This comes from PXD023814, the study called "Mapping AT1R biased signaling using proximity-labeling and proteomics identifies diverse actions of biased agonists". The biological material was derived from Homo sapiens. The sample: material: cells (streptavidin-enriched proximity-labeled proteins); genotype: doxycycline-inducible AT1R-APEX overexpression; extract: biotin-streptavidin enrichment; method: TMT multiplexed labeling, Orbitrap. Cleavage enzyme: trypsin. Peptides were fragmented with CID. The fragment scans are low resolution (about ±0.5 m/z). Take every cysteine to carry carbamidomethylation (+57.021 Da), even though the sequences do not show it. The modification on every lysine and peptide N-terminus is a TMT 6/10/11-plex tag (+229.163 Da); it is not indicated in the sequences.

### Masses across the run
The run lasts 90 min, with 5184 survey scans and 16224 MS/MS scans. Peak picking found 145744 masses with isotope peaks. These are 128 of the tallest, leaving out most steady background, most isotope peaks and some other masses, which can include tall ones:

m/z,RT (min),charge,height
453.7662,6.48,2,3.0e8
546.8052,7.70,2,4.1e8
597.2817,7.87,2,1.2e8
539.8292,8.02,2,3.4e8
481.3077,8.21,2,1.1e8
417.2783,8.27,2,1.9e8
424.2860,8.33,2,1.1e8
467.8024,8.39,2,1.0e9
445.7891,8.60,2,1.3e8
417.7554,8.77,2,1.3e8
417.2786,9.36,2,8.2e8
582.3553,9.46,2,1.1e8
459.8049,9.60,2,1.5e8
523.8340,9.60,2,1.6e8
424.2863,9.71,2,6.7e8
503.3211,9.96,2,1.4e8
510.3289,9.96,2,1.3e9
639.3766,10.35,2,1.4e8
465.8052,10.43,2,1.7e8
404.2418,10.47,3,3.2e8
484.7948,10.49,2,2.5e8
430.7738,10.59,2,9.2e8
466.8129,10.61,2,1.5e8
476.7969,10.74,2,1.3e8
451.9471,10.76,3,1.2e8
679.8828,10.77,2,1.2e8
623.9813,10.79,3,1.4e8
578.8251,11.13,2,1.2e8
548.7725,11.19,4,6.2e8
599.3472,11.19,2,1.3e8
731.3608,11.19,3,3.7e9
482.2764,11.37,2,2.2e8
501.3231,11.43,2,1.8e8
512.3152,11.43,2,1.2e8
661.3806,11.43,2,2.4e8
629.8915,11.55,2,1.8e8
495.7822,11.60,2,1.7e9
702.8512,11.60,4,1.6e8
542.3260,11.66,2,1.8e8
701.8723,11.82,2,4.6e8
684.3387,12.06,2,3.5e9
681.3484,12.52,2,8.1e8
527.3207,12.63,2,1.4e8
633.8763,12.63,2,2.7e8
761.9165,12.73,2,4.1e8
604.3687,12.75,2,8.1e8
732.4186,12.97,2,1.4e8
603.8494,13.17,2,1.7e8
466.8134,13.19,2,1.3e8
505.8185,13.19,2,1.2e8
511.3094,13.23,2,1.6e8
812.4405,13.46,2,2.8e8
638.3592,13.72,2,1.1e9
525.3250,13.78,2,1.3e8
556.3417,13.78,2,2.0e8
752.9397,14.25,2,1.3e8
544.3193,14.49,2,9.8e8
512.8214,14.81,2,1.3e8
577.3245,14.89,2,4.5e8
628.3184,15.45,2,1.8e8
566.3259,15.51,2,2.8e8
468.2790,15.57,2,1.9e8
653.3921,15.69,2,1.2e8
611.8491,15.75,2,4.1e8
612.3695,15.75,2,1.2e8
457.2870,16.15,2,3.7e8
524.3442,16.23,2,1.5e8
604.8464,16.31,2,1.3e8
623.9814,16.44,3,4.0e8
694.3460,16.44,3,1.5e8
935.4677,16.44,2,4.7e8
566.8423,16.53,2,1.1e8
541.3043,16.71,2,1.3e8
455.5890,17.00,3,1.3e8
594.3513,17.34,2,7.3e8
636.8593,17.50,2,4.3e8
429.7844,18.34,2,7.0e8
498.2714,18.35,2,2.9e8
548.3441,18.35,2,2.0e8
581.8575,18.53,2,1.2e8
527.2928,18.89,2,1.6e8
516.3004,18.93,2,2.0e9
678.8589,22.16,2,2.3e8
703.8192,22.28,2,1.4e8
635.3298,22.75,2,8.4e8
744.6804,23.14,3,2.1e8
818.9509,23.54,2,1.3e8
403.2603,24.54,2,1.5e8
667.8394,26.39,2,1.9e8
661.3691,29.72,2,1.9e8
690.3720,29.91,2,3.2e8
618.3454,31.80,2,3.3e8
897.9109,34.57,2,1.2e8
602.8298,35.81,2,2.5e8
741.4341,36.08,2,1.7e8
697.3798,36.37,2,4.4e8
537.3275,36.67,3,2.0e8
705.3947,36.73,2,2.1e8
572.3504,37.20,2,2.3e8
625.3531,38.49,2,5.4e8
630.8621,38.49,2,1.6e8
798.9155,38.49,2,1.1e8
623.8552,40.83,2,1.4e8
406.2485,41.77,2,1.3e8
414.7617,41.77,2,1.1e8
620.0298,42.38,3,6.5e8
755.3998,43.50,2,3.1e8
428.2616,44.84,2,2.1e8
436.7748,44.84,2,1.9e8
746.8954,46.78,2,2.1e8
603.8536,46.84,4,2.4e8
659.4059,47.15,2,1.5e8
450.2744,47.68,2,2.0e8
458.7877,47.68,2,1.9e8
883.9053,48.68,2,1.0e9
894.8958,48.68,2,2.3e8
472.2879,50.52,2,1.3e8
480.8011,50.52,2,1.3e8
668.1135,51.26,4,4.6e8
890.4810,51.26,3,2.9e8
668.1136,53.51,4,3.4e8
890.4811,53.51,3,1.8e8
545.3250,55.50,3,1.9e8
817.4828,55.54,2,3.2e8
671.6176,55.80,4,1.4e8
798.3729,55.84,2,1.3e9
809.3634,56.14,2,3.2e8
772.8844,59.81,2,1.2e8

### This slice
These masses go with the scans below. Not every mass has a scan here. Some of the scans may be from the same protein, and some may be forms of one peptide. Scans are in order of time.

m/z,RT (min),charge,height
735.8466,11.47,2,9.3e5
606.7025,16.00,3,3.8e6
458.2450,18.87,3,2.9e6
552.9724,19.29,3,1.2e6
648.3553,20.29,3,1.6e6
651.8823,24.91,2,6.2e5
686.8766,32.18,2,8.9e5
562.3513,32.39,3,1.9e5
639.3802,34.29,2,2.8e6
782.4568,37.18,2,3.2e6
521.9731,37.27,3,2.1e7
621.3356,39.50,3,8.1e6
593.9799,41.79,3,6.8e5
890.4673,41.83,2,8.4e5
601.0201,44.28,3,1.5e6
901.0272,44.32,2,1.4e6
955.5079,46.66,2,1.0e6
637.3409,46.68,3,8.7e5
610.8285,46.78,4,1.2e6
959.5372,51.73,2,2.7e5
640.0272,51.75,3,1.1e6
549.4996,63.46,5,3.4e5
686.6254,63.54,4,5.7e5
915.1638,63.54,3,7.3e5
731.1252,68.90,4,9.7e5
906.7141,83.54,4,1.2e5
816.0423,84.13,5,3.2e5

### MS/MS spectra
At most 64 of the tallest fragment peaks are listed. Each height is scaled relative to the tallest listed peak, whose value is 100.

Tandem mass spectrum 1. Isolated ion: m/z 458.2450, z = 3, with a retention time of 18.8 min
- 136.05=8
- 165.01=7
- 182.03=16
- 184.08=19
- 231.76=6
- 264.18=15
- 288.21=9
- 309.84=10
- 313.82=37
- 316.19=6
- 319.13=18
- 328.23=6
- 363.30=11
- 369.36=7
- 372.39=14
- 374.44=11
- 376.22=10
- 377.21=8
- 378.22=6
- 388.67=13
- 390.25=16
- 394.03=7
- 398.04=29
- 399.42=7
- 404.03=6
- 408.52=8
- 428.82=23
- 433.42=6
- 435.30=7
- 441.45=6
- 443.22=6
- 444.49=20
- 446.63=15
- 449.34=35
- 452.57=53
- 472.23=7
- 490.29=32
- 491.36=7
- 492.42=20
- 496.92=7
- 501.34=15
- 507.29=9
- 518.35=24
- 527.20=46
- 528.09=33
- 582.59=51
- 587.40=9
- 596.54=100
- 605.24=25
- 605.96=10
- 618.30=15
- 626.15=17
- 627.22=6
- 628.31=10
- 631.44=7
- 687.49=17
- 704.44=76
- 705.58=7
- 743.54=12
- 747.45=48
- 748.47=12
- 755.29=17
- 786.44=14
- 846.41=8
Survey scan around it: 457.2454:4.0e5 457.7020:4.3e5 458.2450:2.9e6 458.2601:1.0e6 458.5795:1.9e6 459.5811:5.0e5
Assignment: FIQEVHAHY 0.99
Source protein: Tyrosine-protein phosphatase non-receptor type 23 (PTPN23, Q9H3S7)
Assigned peaks:
ion	m/z
y1 +Y	182.03
y2 +H	319.13
y3 +A	390.25
y4 +H	527.20
y4^2+	264.18
y5 +V	626.15
y5^2+	313.82
y6 +E	755.29
b2 +FI	490.29
b3 +Q	618.30
b4 +E	747.45
b4^2+	374.44
b5 +V	846.41
b6^2+ +H	492.42
b8^2+ +AH	596.54
b2-18	472.23
b8-18^2+	587.40
p-18^3+	452.57
Imm-Y	136.05
b2 isotope	491.36
y5 isotope	627.22
b4 isotope	748.47

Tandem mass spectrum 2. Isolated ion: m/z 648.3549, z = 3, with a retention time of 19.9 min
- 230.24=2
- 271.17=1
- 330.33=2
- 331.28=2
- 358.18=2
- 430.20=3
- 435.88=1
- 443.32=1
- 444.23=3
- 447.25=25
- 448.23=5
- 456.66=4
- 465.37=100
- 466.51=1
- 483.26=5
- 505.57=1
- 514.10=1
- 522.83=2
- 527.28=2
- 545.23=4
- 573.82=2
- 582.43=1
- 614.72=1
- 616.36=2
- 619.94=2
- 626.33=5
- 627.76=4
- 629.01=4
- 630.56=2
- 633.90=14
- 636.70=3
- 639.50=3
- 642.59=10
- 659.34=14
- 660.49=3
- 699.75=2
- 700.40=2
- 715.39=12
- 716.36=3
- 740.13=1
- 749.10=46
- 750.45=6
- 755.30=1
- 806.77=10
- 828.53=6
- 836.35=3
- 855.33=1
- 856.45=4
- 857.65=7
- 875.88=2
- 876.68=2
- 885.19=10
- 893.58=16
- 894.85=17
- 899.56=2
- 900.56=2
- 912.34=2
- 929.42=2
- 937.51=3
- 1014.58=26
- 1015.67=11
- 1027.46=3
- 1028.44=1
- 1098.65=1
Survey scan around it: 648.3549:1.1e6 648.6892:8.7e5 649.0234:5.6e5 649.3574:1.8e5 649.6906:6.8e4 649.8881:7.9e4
Assignment: TITVALADGGRPDNTGR 0.99
Source protein: Alanine--tRNA ligase, cytoplasmic (AARS1, P49588)
Assigned peaks:
ion	m/z
y4	447.25
y6 +PD	659.34
y9 +GGR	929.42
y9^2+	465.37
y10^2+ +D	522.83
y15^2+	750.45
y16^2+ +I	806.77
b2 +TI	444.23
b5 +TVA	715.39
b6 +L	828.53
b7 +A	899.56
b8 +D	1014.58
b13^2+	749.10
b15^2+ +NT	856.45
b16^2+ +G	885.19
y4-17	430.20
y10-17	1027.46
b4-18	626.33
b11-18^2+	633.90
p-18^3+	642.59
y4 isotope	448.23
y6 isotope	660.49
b5 isotope	716.36
b7 isotope	900.56
b8 isotope	1015.67
y10-17 isotope	1028.44

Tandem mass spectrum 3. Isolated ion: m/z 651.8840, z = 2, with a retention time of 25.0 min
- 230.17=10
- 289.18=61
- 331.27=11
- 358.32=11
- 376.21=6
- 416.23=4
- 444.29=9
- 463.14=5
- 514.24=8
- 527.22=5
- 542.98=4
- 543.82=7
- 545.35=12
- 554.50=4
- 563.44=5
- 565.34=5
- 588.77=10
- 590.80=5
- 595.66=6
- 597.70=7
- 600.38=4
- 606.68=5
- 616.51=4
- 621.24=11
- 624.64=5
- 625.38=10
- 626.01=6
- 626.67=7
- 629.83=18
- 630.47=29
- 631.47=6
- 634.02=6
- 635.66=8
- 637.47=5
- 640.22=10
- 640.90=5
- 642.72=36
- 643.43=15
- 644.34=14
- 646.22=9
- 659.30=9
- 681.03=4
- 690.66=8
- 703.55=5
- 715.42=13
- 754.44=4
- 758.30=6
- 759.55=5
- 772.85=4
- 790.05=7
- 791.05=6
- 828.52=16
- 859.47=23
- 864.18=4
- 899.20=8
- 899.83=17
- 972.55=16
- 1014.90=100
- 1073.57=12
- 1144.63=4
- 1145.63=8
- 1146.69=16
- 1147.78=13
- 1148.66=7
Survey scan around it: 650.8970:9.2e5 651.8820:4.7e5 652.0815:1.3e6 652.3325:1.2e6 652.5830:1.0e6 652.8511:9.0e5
Relative to scan 2, the neutral mass is about 640.29 Da lighter. Shared peaks include that scan's b2, b5 and b6. Moved by the same mass: that scan's y9 to 289.18 (y3 here).
Assignment: TITVALADGGR 0.99
Source protein: Alanine--tRNA ligase, cytoplasmic (AARS1, P49588)
Assigned peaks:
ion	m/z
y3 +GGR	289.18
y7	659.30
y9 +TV	859.47
y10 +I	972.55
b1 +T	331.27
b2 +I	444.29
b3 +T	545.35
b5 +VA	715.42
b6 +L	828.52
a2	416.23
a4	616.51
p-18^2+	642.72

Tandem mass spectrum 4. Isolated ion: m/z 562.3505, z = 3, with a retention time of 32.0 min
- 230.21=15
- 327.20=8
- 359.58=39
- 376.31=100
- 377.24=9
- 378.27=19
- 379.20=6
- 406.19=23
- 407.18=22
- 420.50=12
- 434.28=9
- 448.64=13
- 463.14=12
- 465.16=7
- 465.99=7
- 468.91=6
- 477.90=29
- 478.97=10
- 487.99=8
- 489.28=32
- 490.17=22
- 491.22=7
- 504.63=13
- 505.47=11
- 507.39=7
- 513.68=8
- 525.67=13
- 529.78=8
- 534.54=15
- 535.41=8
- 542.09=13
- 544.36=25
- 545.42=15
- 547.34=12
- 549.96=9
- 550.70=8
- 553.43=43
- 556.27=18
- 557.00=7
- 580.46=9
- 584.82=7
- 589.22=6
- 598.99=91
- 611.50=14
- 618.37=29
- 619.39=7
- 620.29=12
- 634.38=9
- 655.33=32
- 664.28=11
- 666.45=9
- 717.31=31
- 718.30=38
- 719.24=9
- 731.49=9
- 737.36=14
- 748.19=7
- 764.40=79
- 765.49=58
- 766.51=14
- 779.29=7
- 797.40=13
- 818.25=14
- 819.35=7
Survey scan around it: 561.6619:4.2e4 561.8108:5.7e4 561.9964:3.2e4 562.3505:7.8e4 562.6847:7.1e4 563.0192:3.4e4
Assignment: ERPAAISIEIK 0.99
Source protein: Serine/threonine-protein kinase 38 (STK38, Q15208)
Assigned peaks:
ion	m/z
y1 +K	376.31
y2 +I	489.28
y3 +E	618.37
y4 +I	731.49
y10^2+	664.28
b6^2+	434.28
b7^2+ +S	477.90
b8^2+ +I	534.54
b9^2+ +E	598.99
b10^2+ +I	655.33
b4-17	666.45
b7-18^2+	468.91
y1 isotope	377.24
y3 isotope	619.39

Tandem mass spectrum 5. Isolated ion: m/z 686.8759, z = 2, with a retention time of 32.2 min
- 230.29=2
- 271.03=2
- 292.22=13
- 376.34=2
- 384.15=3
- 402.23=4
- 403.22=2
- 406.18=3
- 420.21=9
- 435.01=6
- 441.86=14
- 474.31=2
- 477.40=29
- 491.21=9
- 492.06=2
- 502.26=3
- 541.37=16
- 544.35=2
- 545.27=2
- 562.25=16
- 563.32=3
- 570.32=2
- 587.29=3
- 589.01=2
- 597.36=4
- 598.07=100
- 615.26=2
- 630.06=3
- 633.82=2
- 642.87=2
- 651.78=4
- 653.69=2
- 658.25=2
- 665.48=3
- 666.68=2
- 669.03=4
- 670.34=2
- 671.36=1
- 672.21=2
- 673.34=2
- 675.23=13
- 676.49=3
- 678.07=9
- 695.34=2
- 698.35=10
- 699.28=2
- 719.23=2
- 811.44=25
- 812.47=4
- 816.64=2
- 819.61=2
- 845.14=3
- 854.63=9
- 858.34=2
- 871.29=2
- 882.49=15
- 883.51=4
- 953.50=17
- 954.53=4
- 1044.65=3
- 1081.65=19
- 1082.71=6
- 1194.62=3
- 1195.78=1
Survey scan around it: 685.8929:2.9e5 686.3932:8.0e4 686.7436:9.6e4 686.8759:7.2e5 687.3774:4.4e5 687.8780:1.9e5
Assignment: ASNPVIAAQLC 0.99
Source protein: Band 4.1-like protein 4B (EPB41L4B, Q9H329)
Assigned peaks:
ion	m/z
y2 +LC	292.22
y3 +Q	420.21
y4 +A	491.21
y5 +A	562.25
y6 +I	675.23
b3 +ASN	502.26
b5 +PV	698.35
b6 +I	811.44
b7 +A	882.49
b8 +A	953.50
b9 +Q	1081.65
b10 +L	1194.62
y3-18	402.23
p-18^2+	678.07
y4 isotope	492.06
y5 isotope	563.32
b5 isotope	699.28
b6 isotope	812.47
b7 isotope	883.51
b8 isotope	954.53
b9 isotope	1082.71
b10 isotope	1195.78

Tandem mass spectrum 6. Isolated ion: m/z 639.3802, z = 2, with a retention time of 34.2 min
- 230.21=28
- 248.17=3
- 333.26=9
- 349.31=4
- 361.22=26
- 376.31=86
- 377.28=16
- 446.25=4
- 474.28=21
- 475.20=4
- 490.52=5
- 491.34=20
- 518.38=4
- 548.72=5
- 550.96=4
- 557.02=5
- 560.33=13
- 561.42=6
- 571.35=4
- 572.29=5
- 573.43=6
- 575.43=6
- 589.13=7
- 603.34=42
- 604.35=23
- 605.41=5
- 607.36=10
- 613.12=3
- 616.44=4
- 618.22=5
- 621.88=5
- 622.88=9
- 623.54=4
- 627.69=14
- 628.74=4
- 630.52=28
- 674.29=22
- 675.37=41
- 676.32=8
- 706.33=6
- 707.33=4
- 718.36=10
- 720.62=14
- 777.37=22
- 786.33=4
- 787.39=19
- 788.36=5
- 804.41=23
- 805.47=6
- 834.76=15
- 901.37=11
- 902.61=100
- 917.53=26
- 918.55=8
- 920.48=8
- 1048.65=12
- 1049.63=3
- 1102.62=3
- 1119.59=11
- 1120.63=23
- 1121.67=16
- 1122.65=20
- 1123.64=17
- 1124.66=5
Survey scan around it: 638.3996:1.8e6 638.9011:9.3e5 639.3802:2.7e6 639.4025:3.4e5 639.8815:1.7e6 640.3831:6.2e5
Assignment: MLEAIDK 0.99
Source protein: Multiple PDZ domain protein (MPDZ, O75970)
Assigned peaks:
ion	m/z
y1 +K	376.31
y2 +D	491.34
y3 +I	604.35
y4 +A	675.37
y5 +E	804.41
y6 +L	917.53
b1 +M	361.22
b2 +L	474.28
b3 +E	603.34
b4 +A	674.29
b6 +ID	902.61
a1	333.26
a2	446.25
a3	575.43
b5 or y5-17	787.39
p-18^2+	630.52
y1 isotope	377.28
b2 isotope	475.20
y3 isotope	605.41
y4 isotope	676.32
y5 isotope	805.47
y6 isotope	918.55

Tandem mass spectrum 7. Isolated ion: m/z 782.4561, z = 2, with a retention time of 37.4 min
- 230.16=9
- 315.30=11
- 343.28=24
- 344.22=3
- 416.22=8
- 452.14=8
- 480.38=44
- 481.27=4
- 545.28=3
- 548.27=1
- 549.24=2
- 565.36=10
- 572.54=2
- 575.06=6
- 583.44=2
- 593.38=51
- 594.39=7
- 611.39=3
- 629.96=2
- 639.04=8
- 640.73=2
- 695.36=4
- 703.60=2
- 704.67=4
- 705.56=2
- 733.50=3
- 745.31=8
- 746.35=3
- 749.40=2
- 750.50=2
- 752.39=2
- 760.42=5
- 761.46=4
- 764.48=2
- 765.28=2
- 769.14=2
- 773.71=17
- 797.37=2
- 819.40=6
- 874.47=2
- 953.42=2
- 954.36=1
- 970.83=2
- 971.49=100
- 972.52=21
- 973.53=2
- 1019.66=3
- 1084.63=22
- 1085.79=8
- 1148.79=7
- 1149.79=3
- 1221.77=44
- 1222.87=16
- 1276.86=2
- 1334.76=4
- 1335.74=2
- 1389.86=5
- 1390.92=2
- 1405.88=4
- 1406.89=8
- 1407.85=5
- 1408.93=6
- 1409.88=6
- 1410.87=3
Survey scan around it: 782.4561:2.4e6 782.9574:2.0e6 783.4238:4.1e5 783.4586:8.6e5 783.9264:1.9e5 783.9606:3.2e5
Assignment: IHLPETVEQLR 0.99
Source protein: Peripheral plasma membrane protein CASK (CASK, O14936)
Assigned peaks:
ion	m/z
y3 +QLR	416.22
y4 +E	545.28
y6 +TV	745.31
y7 +E	874.47
y8 +P	971.49
y9 +L	1084.63
y10 +H	1221.77
y10^2+	611.39
b1 +I	343.28
b2 +H	480.38
b3 +L	593.38
b5 +PE	819.40
b7 +TV	1019.66
b8 +E	1148.79
b9 +Q	1276.86
b10 +L	1389.86
a1	315.30
a2	452.14
a3	565.36
p-18^2+	773.71
b2 isotope	481.27
b3 isotope	594.39
y6 isotope	746.35
y8 isotope	972.52
y9 isotope	1085.79
b8 isotope	1149.79
y10 isotope	1222.87
b10 isotope	1390.92

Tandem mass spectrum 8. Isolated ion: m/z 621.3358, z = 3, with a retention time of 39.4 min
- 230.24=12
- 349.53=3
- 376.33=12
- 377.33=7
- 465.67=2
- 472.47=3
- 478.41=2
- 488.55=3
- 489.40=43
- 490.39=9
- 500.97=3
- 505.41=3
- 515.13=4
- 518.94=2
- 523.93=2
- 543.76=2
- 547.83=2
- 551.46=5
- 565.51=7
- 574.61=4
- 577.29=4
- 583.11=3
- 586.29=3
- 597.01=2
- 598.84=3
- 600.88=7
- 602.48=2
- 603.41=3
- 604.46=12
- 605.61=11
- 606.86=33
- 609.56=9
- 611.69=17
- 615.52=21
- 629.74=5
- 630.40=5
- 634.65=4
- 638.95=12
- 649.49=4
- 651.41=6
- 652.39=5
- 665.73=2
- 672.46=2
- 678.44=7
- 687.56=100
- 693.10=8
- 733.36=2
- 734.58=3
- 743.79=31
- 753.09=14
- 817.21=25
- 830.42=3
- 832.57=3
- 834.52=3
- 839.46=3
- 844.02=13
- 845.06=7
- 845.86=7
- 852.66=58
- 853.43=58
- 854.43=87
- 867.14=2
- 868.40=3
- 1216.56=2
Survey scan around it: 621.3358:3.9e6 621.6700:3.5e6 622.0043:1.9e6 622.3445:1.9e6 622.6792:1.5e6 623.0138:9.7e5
Assignment: no peptide assigned

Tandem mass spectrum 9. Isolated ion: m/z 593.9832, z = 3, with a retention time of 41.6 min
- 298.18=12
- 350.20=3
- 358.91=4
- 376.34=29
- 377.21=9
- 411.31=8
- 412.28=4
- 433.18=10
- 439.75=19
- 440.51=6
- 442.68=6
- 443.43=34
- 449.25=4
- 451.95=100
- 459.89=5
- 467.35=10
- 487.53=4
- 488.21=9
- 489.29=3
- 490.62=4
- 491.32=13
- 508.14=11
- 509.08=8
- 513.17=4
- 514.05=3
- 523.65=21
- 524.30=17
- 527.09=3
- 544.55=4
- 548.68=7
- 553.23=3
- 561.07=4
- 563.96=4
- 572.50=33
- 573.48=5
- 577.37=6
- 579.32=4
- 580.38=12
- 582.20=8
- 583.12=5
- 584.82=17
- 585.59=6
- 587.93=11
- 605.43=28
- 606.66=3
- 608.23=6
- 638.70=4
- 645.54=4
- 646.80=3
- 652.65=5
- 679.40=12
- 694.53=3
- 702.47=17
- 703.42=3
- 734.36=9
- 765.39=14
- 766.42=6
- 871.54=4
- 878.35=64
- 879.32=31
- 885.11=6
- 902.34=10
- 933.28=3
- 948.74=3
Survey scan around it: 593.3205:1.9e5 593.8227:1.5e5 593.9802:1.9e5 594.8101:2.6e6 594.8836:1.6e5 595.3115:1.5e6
Assignment: CVFELPAENDK 0.99
Source protein: Vesicle-associated membrane protein-associated protein B/C (VAPB, O95292)
Assigned peaks:
ion	m/z
y1 +K	376.34
y2 +D	491.32
y3 +N	605.43
y4 +E	734.36
y6 +PA	902.34
y6^2+	451.95
y7^2+ +L	508.14
y8^2+ +E	572.50
b4	765.39
b5 +L	878.35
b5^2+	439.75
b6^2+ +P	488.21
b7^2+ +A	523.65
y1 isotope	377.21
b4 isotope	766.42
b5 isotope	879.32

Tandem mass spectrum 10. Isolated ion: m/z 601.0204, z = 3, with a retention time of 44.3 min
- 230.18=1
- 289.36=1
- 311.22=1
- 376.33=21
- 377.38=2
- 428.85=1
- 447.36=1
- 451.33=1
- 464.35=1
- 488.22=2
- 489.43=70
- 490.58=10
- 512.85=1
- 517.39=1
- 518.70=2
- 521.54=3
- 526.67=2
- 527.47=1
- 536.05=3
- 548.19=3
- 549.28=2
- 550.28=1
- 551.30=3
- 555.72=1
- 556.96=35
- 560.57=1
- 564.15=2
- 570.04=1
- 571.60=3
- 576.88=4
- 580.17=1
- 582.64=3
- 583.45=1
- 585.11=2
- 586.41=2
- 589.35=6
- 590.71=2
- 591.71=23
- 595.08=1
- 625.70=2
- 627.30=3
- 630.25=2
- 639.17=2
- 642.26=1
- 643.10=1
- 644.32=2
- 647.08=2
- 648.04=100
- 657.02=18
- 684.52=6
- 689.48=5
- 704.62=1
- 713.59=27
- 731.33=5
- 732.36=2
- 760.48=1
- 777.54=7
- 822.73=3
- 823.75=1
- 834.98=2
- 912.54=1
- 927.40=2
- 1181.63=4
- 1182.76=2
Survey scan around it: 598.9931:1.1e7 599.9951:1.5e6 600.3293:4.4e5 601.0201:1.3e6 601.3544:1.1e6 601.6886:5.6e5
Assignment: DADLSPVNASIIK 0.99
Source protein: Multiple PDZ domain protein (MPDZ, O75970)
Assigned peaks:
ion	m/z
y1 +K	376.33
y2 +I	489.43
y4 +SI	689.48
y8^2+	536.05
b5	731.33
b8^2+ +PVN	521.54
b9^2+ +A	556.96
b11^2+ +SI	657.02
b12^2+ +I	713.59
y11-18^2+	684.52
b10-18	1181.63
b10-18^2+	591.71
b11-18^2+	648.04
y1 isotope	377.38
y2 isotope	490.58
b5 isotope	732.36
b10-18 isotope	1182.76

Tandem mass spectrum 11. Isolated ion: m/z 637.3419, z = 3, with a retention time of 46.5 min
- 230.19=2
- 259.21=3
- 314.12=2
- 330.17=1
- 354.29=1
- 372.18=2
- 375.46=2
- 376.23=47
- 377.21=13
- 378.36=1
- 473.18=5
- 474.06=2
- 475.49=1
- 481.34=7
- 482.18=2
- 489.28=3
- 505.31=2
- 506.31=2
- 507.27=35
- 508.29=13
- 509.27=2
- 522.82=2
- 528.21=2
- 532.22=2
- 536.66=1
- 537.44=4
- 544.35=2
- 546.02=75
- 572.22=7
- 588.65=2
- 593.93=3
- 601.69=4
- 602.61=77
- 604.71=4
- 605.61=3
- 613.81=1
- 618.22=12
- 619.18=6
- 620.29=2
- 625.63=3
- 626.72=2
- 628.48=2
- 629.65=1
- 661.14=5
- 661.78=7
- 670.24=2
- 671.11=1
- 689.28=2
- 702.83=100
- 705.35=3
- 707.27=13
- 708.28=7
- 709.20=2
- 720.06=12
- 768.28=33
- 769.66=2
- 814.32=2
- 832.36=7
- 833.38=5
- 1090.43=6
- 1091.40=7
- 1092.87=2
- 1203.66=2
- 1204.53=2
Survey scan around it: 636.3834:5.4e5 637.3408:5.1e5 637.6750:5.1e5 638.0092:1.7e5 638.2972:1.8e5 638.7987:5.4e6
Assignment: FQQAQEELAEMK 0.99
Source protein: Ankycorbin (RAI14, Q9P0K7)
Assigned peaks:
ion	m/z
y1 +K	376.23
y2 +M	507.27
y4 +AE	707.27
b2 +FQ	505.31
b5 +QAQ	832.36
b6^2+ +E	481.34
b7 +E	1090.43
b7^2+	546.02
b8^2+ +L	602.61
b10^2+ +AE	702.83
b11^2+ +M	768.28
y2-18	489.28
y3-18	618.22
y2 isotope	508.29
y3-18 isotope	619.18
y4 isotope	708.28

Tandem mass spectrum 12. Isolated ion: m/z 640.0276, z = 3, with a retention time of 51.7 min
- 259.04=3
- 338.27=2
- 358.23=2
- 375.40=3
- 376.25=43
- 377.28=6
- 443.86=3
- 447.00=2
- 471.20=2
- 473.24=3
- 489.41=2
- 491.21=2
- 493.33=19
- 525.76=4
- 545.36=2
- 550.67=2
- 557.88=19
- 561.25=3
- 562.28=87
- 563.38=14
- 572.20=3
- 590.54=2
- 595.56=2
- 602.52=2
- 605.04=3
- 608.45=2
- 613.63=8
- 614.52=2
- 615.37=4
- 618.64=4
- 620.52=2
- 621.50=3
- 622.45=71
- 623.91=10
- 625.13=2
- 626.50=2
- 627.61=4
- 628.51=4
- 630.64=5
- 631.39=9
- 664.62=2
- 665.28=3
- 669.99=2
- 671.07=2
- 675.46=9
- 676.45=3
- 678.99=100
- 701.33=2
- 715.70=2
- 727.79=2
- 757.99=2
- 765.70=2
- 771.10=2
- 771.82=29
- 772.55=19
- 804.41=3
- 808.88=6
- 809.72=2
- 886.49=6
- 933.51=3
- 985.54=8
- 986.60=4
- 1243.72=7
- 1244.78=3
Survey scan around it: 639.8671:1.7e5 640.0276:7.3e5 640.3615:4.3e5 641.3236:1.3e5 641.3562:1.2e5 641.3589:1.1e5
Assignment: QLTEANVEEIWK 0.99
Source protein: DEP domain-containing protein 1B (DEPDC1B, Q8WUY9)
Assigned peaks:
ion	m/z
y1 +K	376.25
y2 +W	562.28
y3 +I	675.46
y3^2+	338.27
y4 +E	804.41
y5 +E	933.51
b4	701.33
b6 +AN	886.49
b6^2+	443.86
b7 +V	985.54
b7^2+	493.33
b8^2+ +E	557.88
b9 +E	1243.72
b9^2+	622.45
b10^2+ +I	678.99
b11^2+ +W	771.82
b10-18^2+	669.99
y1 isotope	377.28
y2 isotope	563.38
y3 isotope	676.45
b7 isotope	986.60
b9 isotope	1244.78

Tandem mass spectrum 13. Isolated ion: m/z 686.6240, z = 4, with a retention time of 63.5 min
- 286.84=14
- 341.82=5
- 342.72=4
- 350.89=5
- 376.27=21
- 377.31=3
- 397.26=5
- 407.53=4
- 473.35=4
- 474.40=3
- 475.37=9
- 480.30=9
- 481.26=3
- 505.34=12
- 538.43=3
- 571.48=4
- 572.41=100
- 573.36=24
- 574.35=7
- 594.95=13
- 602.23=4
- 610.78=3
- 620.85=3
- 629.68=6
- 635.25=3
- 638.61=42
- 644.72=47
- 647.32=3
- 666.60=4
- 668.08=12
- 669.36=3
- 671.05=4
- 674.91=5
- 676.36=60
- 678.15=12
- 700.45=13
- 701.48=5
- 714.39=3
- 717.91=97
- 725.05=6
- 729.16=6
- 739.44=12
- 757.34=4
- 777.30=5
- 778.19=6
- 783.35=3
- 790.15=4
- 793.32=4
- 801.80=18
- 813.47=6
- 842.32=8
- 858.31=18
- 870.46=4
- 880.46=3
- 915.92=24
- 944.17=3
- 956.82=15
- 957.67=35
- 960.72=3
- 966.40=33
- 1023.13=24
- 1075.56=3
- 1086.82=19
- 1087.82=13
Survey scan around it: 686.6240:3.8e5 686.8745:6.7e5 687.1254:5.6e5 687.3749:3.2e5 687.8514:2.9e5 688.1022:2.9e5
Assignment: DNDFIYHEAVPALDTLQPVK 0.99
Source protein: Tyrosine-protein phosphatase non-receptor type 23 (PTPN23, Q9H3S7)
Assigned peaks:
ion	m/z
y1 +K	376.27
y2 +V	475.37
y3 +P	572.41
y3^2+	286.84
y4 +Q	700.45
y5 +L	813.47
b9^2+	668.08
b12^2+ +VPA	801.80
b13^2+ +L	858.31
b14^2+ +D	915.92
b15^2+ +T	966.40
b17^2+ +LQ	1086.82
y1 isotope	377.31
y3 isotope	573.36
y4 isotope	701.48

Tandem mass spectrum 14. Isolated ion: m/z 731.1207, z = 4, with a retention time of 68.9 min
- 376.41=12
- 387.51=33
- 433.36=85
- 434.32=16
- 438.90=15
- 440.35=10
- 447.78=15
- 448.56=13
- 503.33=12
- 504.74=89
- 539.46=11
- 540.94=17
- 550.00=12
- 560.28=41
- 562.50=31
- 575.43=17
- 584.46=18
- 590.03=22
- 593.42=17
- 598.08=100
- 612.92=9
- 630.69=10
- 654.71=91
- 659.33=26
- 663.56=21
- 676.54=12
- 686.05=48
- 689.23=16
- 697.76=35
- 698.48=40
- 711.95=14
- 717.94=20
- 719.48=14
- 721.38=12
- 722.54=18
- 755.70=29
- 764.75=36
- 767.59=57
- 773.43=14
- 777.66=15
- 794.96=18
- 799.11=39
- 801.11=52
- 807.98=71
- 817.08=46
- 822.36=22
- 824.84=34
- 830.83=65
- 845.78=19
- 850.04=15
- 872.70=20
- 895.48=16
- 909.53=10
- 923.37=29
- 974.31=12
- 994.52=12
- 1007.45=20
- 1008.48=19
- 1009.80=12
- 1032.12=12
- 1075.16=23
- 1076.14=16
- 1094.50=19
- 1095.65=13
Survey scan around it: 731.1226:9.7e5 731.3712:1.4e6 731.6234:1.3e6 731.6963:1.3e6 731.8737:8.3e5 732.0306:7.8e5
Assignment: PIGPDDAIDALSSDFTCGSPTAAGK 0.99
Source protein: Calpastatin (CAST, P20810)
Assigned peaks:
ion	m/z
y1 +K	376.41
y2 +G	433.36
y3 +A	504.74
y5 +TA	676.54
y6^2+ +P	387.51
y13^2+	764.75
y14^2+ +S	807.98
b6	824.84
b14^2+	799.11
b15^2+ +F	872.70
b16^2+ +T	923.37
y6-18 or y13-18^2+	755.70
y2 isotope	434.32

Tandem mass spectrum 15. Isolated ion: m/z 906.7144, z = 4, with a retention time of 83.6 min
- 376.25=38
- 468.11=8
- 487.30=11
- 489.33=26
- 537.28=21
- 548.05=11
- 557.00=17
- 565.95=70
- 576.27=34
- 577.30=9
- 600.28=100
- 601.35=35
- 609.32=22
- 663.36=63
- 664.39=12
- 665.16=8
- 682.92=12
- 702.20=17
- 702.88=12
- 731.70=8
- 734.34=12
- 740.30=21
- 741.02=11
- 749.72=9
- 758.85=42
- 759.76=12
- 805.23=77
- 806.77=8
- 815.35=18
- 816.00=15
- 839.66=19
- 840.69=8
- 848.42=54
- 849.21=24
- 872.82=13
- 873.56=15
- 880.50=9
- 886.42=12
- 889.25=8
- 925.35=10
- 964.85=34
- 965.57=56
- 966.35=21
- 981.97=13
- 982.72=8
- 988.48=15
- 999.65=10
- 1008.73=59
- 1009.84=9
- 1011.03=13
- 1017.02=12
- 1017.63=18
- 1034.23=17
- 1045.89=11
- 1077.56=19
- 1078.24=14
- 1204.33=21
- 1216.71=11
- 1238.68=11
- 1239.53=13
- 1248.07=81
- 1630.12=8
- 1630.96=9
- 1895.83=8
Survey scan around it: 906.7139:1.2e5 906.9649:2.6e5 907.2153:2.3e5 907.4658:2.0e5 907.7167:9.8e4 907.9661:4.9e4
Assignment: EQLPPMSEDFLLDALSEDFSGPQNASSLK 0.99
Source protein: Calpastatin (CAST, P20810)
Assigned peaks:
ion	m/z
y1 +K	376.25
y2 +L	489.33
y3 +S	576.27
y4 +S	663.36
y5 +A	734.34
y6 +N	848.42
y8^2+ +PQ	537.28
y9^2+ +G	565.95
y10^2+ +S	609.32
y11^2+ +F	682.92
y12^2+ +D	740.30
y13^2+ +E	805.23
b2 +EQ	487.30
b3 +L	600.28
b6 +PPM	925.35
b11^2+	758.85
b12^2+ +L	815.35
b15^2+ +DAL	964.85
b16^2+ +S	1008.73
b19^2+ +EDF	1204.33
b20^2+ +S	1248.07
b9-17	1239.53
b16-18^2+	999.65
b20-18^2+ or b9-18	1238.68
y3 isotope	577.30
b3 isotope	601.35
y4 isotope	664.39

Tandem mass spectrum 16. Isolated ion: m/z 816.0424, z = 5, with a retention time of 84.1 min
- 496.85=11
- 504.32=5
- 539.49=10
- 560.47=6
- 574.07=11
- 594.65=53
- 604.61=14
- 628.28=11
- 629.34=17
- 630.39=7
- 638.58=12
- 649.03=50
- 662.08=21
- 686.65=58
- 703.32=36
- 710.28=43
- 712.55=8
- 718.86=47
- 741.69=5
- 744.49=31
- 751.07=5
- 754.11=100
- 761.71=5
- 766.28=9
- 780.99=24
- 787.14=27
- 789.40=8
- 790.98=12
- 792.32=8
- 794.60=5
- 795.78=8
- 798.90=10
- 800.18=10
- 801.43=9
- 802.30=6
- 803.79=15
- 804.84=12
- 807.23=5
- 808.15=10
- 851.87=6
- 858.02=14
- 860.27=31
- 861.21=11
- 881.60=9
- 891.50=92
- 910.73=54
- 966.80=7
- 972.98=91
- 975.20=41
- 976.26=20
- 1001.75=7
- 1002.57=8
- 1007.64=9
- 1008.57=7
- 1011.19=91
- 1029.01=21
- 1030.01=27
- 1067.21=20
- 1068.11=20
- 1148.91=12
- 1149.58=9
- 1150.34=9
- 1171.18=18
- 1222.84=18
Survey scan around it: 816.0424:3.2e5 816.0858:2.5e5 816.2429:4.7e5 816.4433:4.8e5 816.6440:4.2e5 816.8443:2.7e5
Assignment: KDTLTEEETQFYIAETVLAIDSIHQLGFIHR 0.99
Source protein: Serine/threonine-protein kinase 38 (STK38, Q15208)
Assigned peaks:
ion	m/z
y5	629.34
y8 +HQL	1007.64
y8^2+	504.32
y10^2+ +SI	604.61
y11^2+ +D	662.08
y15^2+	860.27
y16^2+ +T	910.73
y17^2+ +E	975.20
y19^2+ +IA	1067.21
y20^2+ +Y	1148.91
y20^3+	766.28
y22^3+ +QF	858.02
b7^2+	638.58
b8^2+ +E	703.32
b12^2+	972.98
b13^2+ +I	1029.01
y18-18^2+	1001.75
b6^2+ or y15^3+	574.07
y5 isotope	630.39
y8 isotope	1008.57

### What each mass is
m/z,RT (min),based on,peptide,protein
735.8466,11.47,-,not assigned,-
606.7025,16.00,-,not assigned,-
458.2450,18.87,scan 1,FIQEVHAHY,PTPN23
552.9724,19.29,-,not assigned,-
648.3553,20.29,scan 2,TITVALADGGRPDNTGR,AARS1
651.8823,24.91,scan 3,TITVALADGGR,AARS1
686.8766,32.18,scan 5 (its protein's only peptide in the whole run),ASNPVIAAQLC,EPB41L4B (rests on one peptide)
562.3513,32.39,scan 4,ERPAAISIEIK,STK38
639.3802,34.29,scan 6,MLEAIDK,MPDZ
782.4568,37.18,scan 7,IHLPETVEQLR,CASK
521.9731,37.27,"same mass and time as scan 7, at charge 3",IHLPETVEQLR,CASK
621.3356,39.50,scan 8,not assigned,-
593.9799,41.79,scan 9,CVFELPAENDK,VAPB
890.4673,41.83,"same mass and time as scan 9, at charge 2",CVFELPAENDK,VAPB
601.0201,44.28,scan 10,DADLSPVNASIIK,MPDZ
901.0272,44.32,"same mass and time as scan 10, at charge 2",DADLSPVNASIIK,MPDZ
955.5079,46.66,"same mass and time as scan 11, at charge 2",FQQAQEELAEMK,RAI14
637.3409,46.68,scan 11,FQQAQEELAEMK,RAI14
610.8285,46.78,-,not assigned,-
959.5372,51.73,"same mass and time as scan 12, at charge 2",QLTEANVEEIWK,DEPDC1B
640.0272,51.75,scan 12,QLTEANVEEIWK,DEPDC1B
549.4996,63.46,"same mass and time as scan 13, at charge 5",DNDFIYHEAVPALDTLQPVK,PTPN23
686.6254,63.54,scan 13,DNDFIYHEAVPALDTLQPVK,PTPN23
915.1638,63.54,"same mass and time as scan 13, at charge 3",DNDFIYHEAVPALDTLQPVK,PTPN23
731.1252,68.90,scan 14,PIGPDDAIDALSSDFTCGSPTAAGK,CAST
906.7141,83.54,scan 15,EQLPPMSEDFLLDALSEDFSGPQNASSLK,CAST
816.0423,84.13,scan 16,KDTLTEEETQFYIAETVLAIDSIHQLGFIHR,STK38

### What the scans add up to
- Scans 1 and 13: 2 peptides of Tyrosine-protein phosphatase non-receptor type 23 (PTPN23, Q9H3S7). These scans cover residues 315-334 and 1370-1378 of its 1636 residues.
- Scans 2 and 3: 2 peptides of Alanine--tRNA ligase, cytoplasmic (AARS1, P49588). These scans cover residues 304-320 of its 968 residues.
- Scans 4 and 16: 2 peptides of Serine/threonine-protein kinase 38 (STK38, Q15208). These scans cover residues 181-211 and 392-402 of its 465 residues.
- Scans 6 and 10: 2 peptides of Multiple PDZ domain protein (MPDZ, O75970). These scans cover residues 1-7 and 479-491 of its 2070 residues.
- Scans 14 and 15: 2 peptides of Calpastatin (CAST, P20810). These scans cover residues 225-249 and 501-529 of its 708 residues.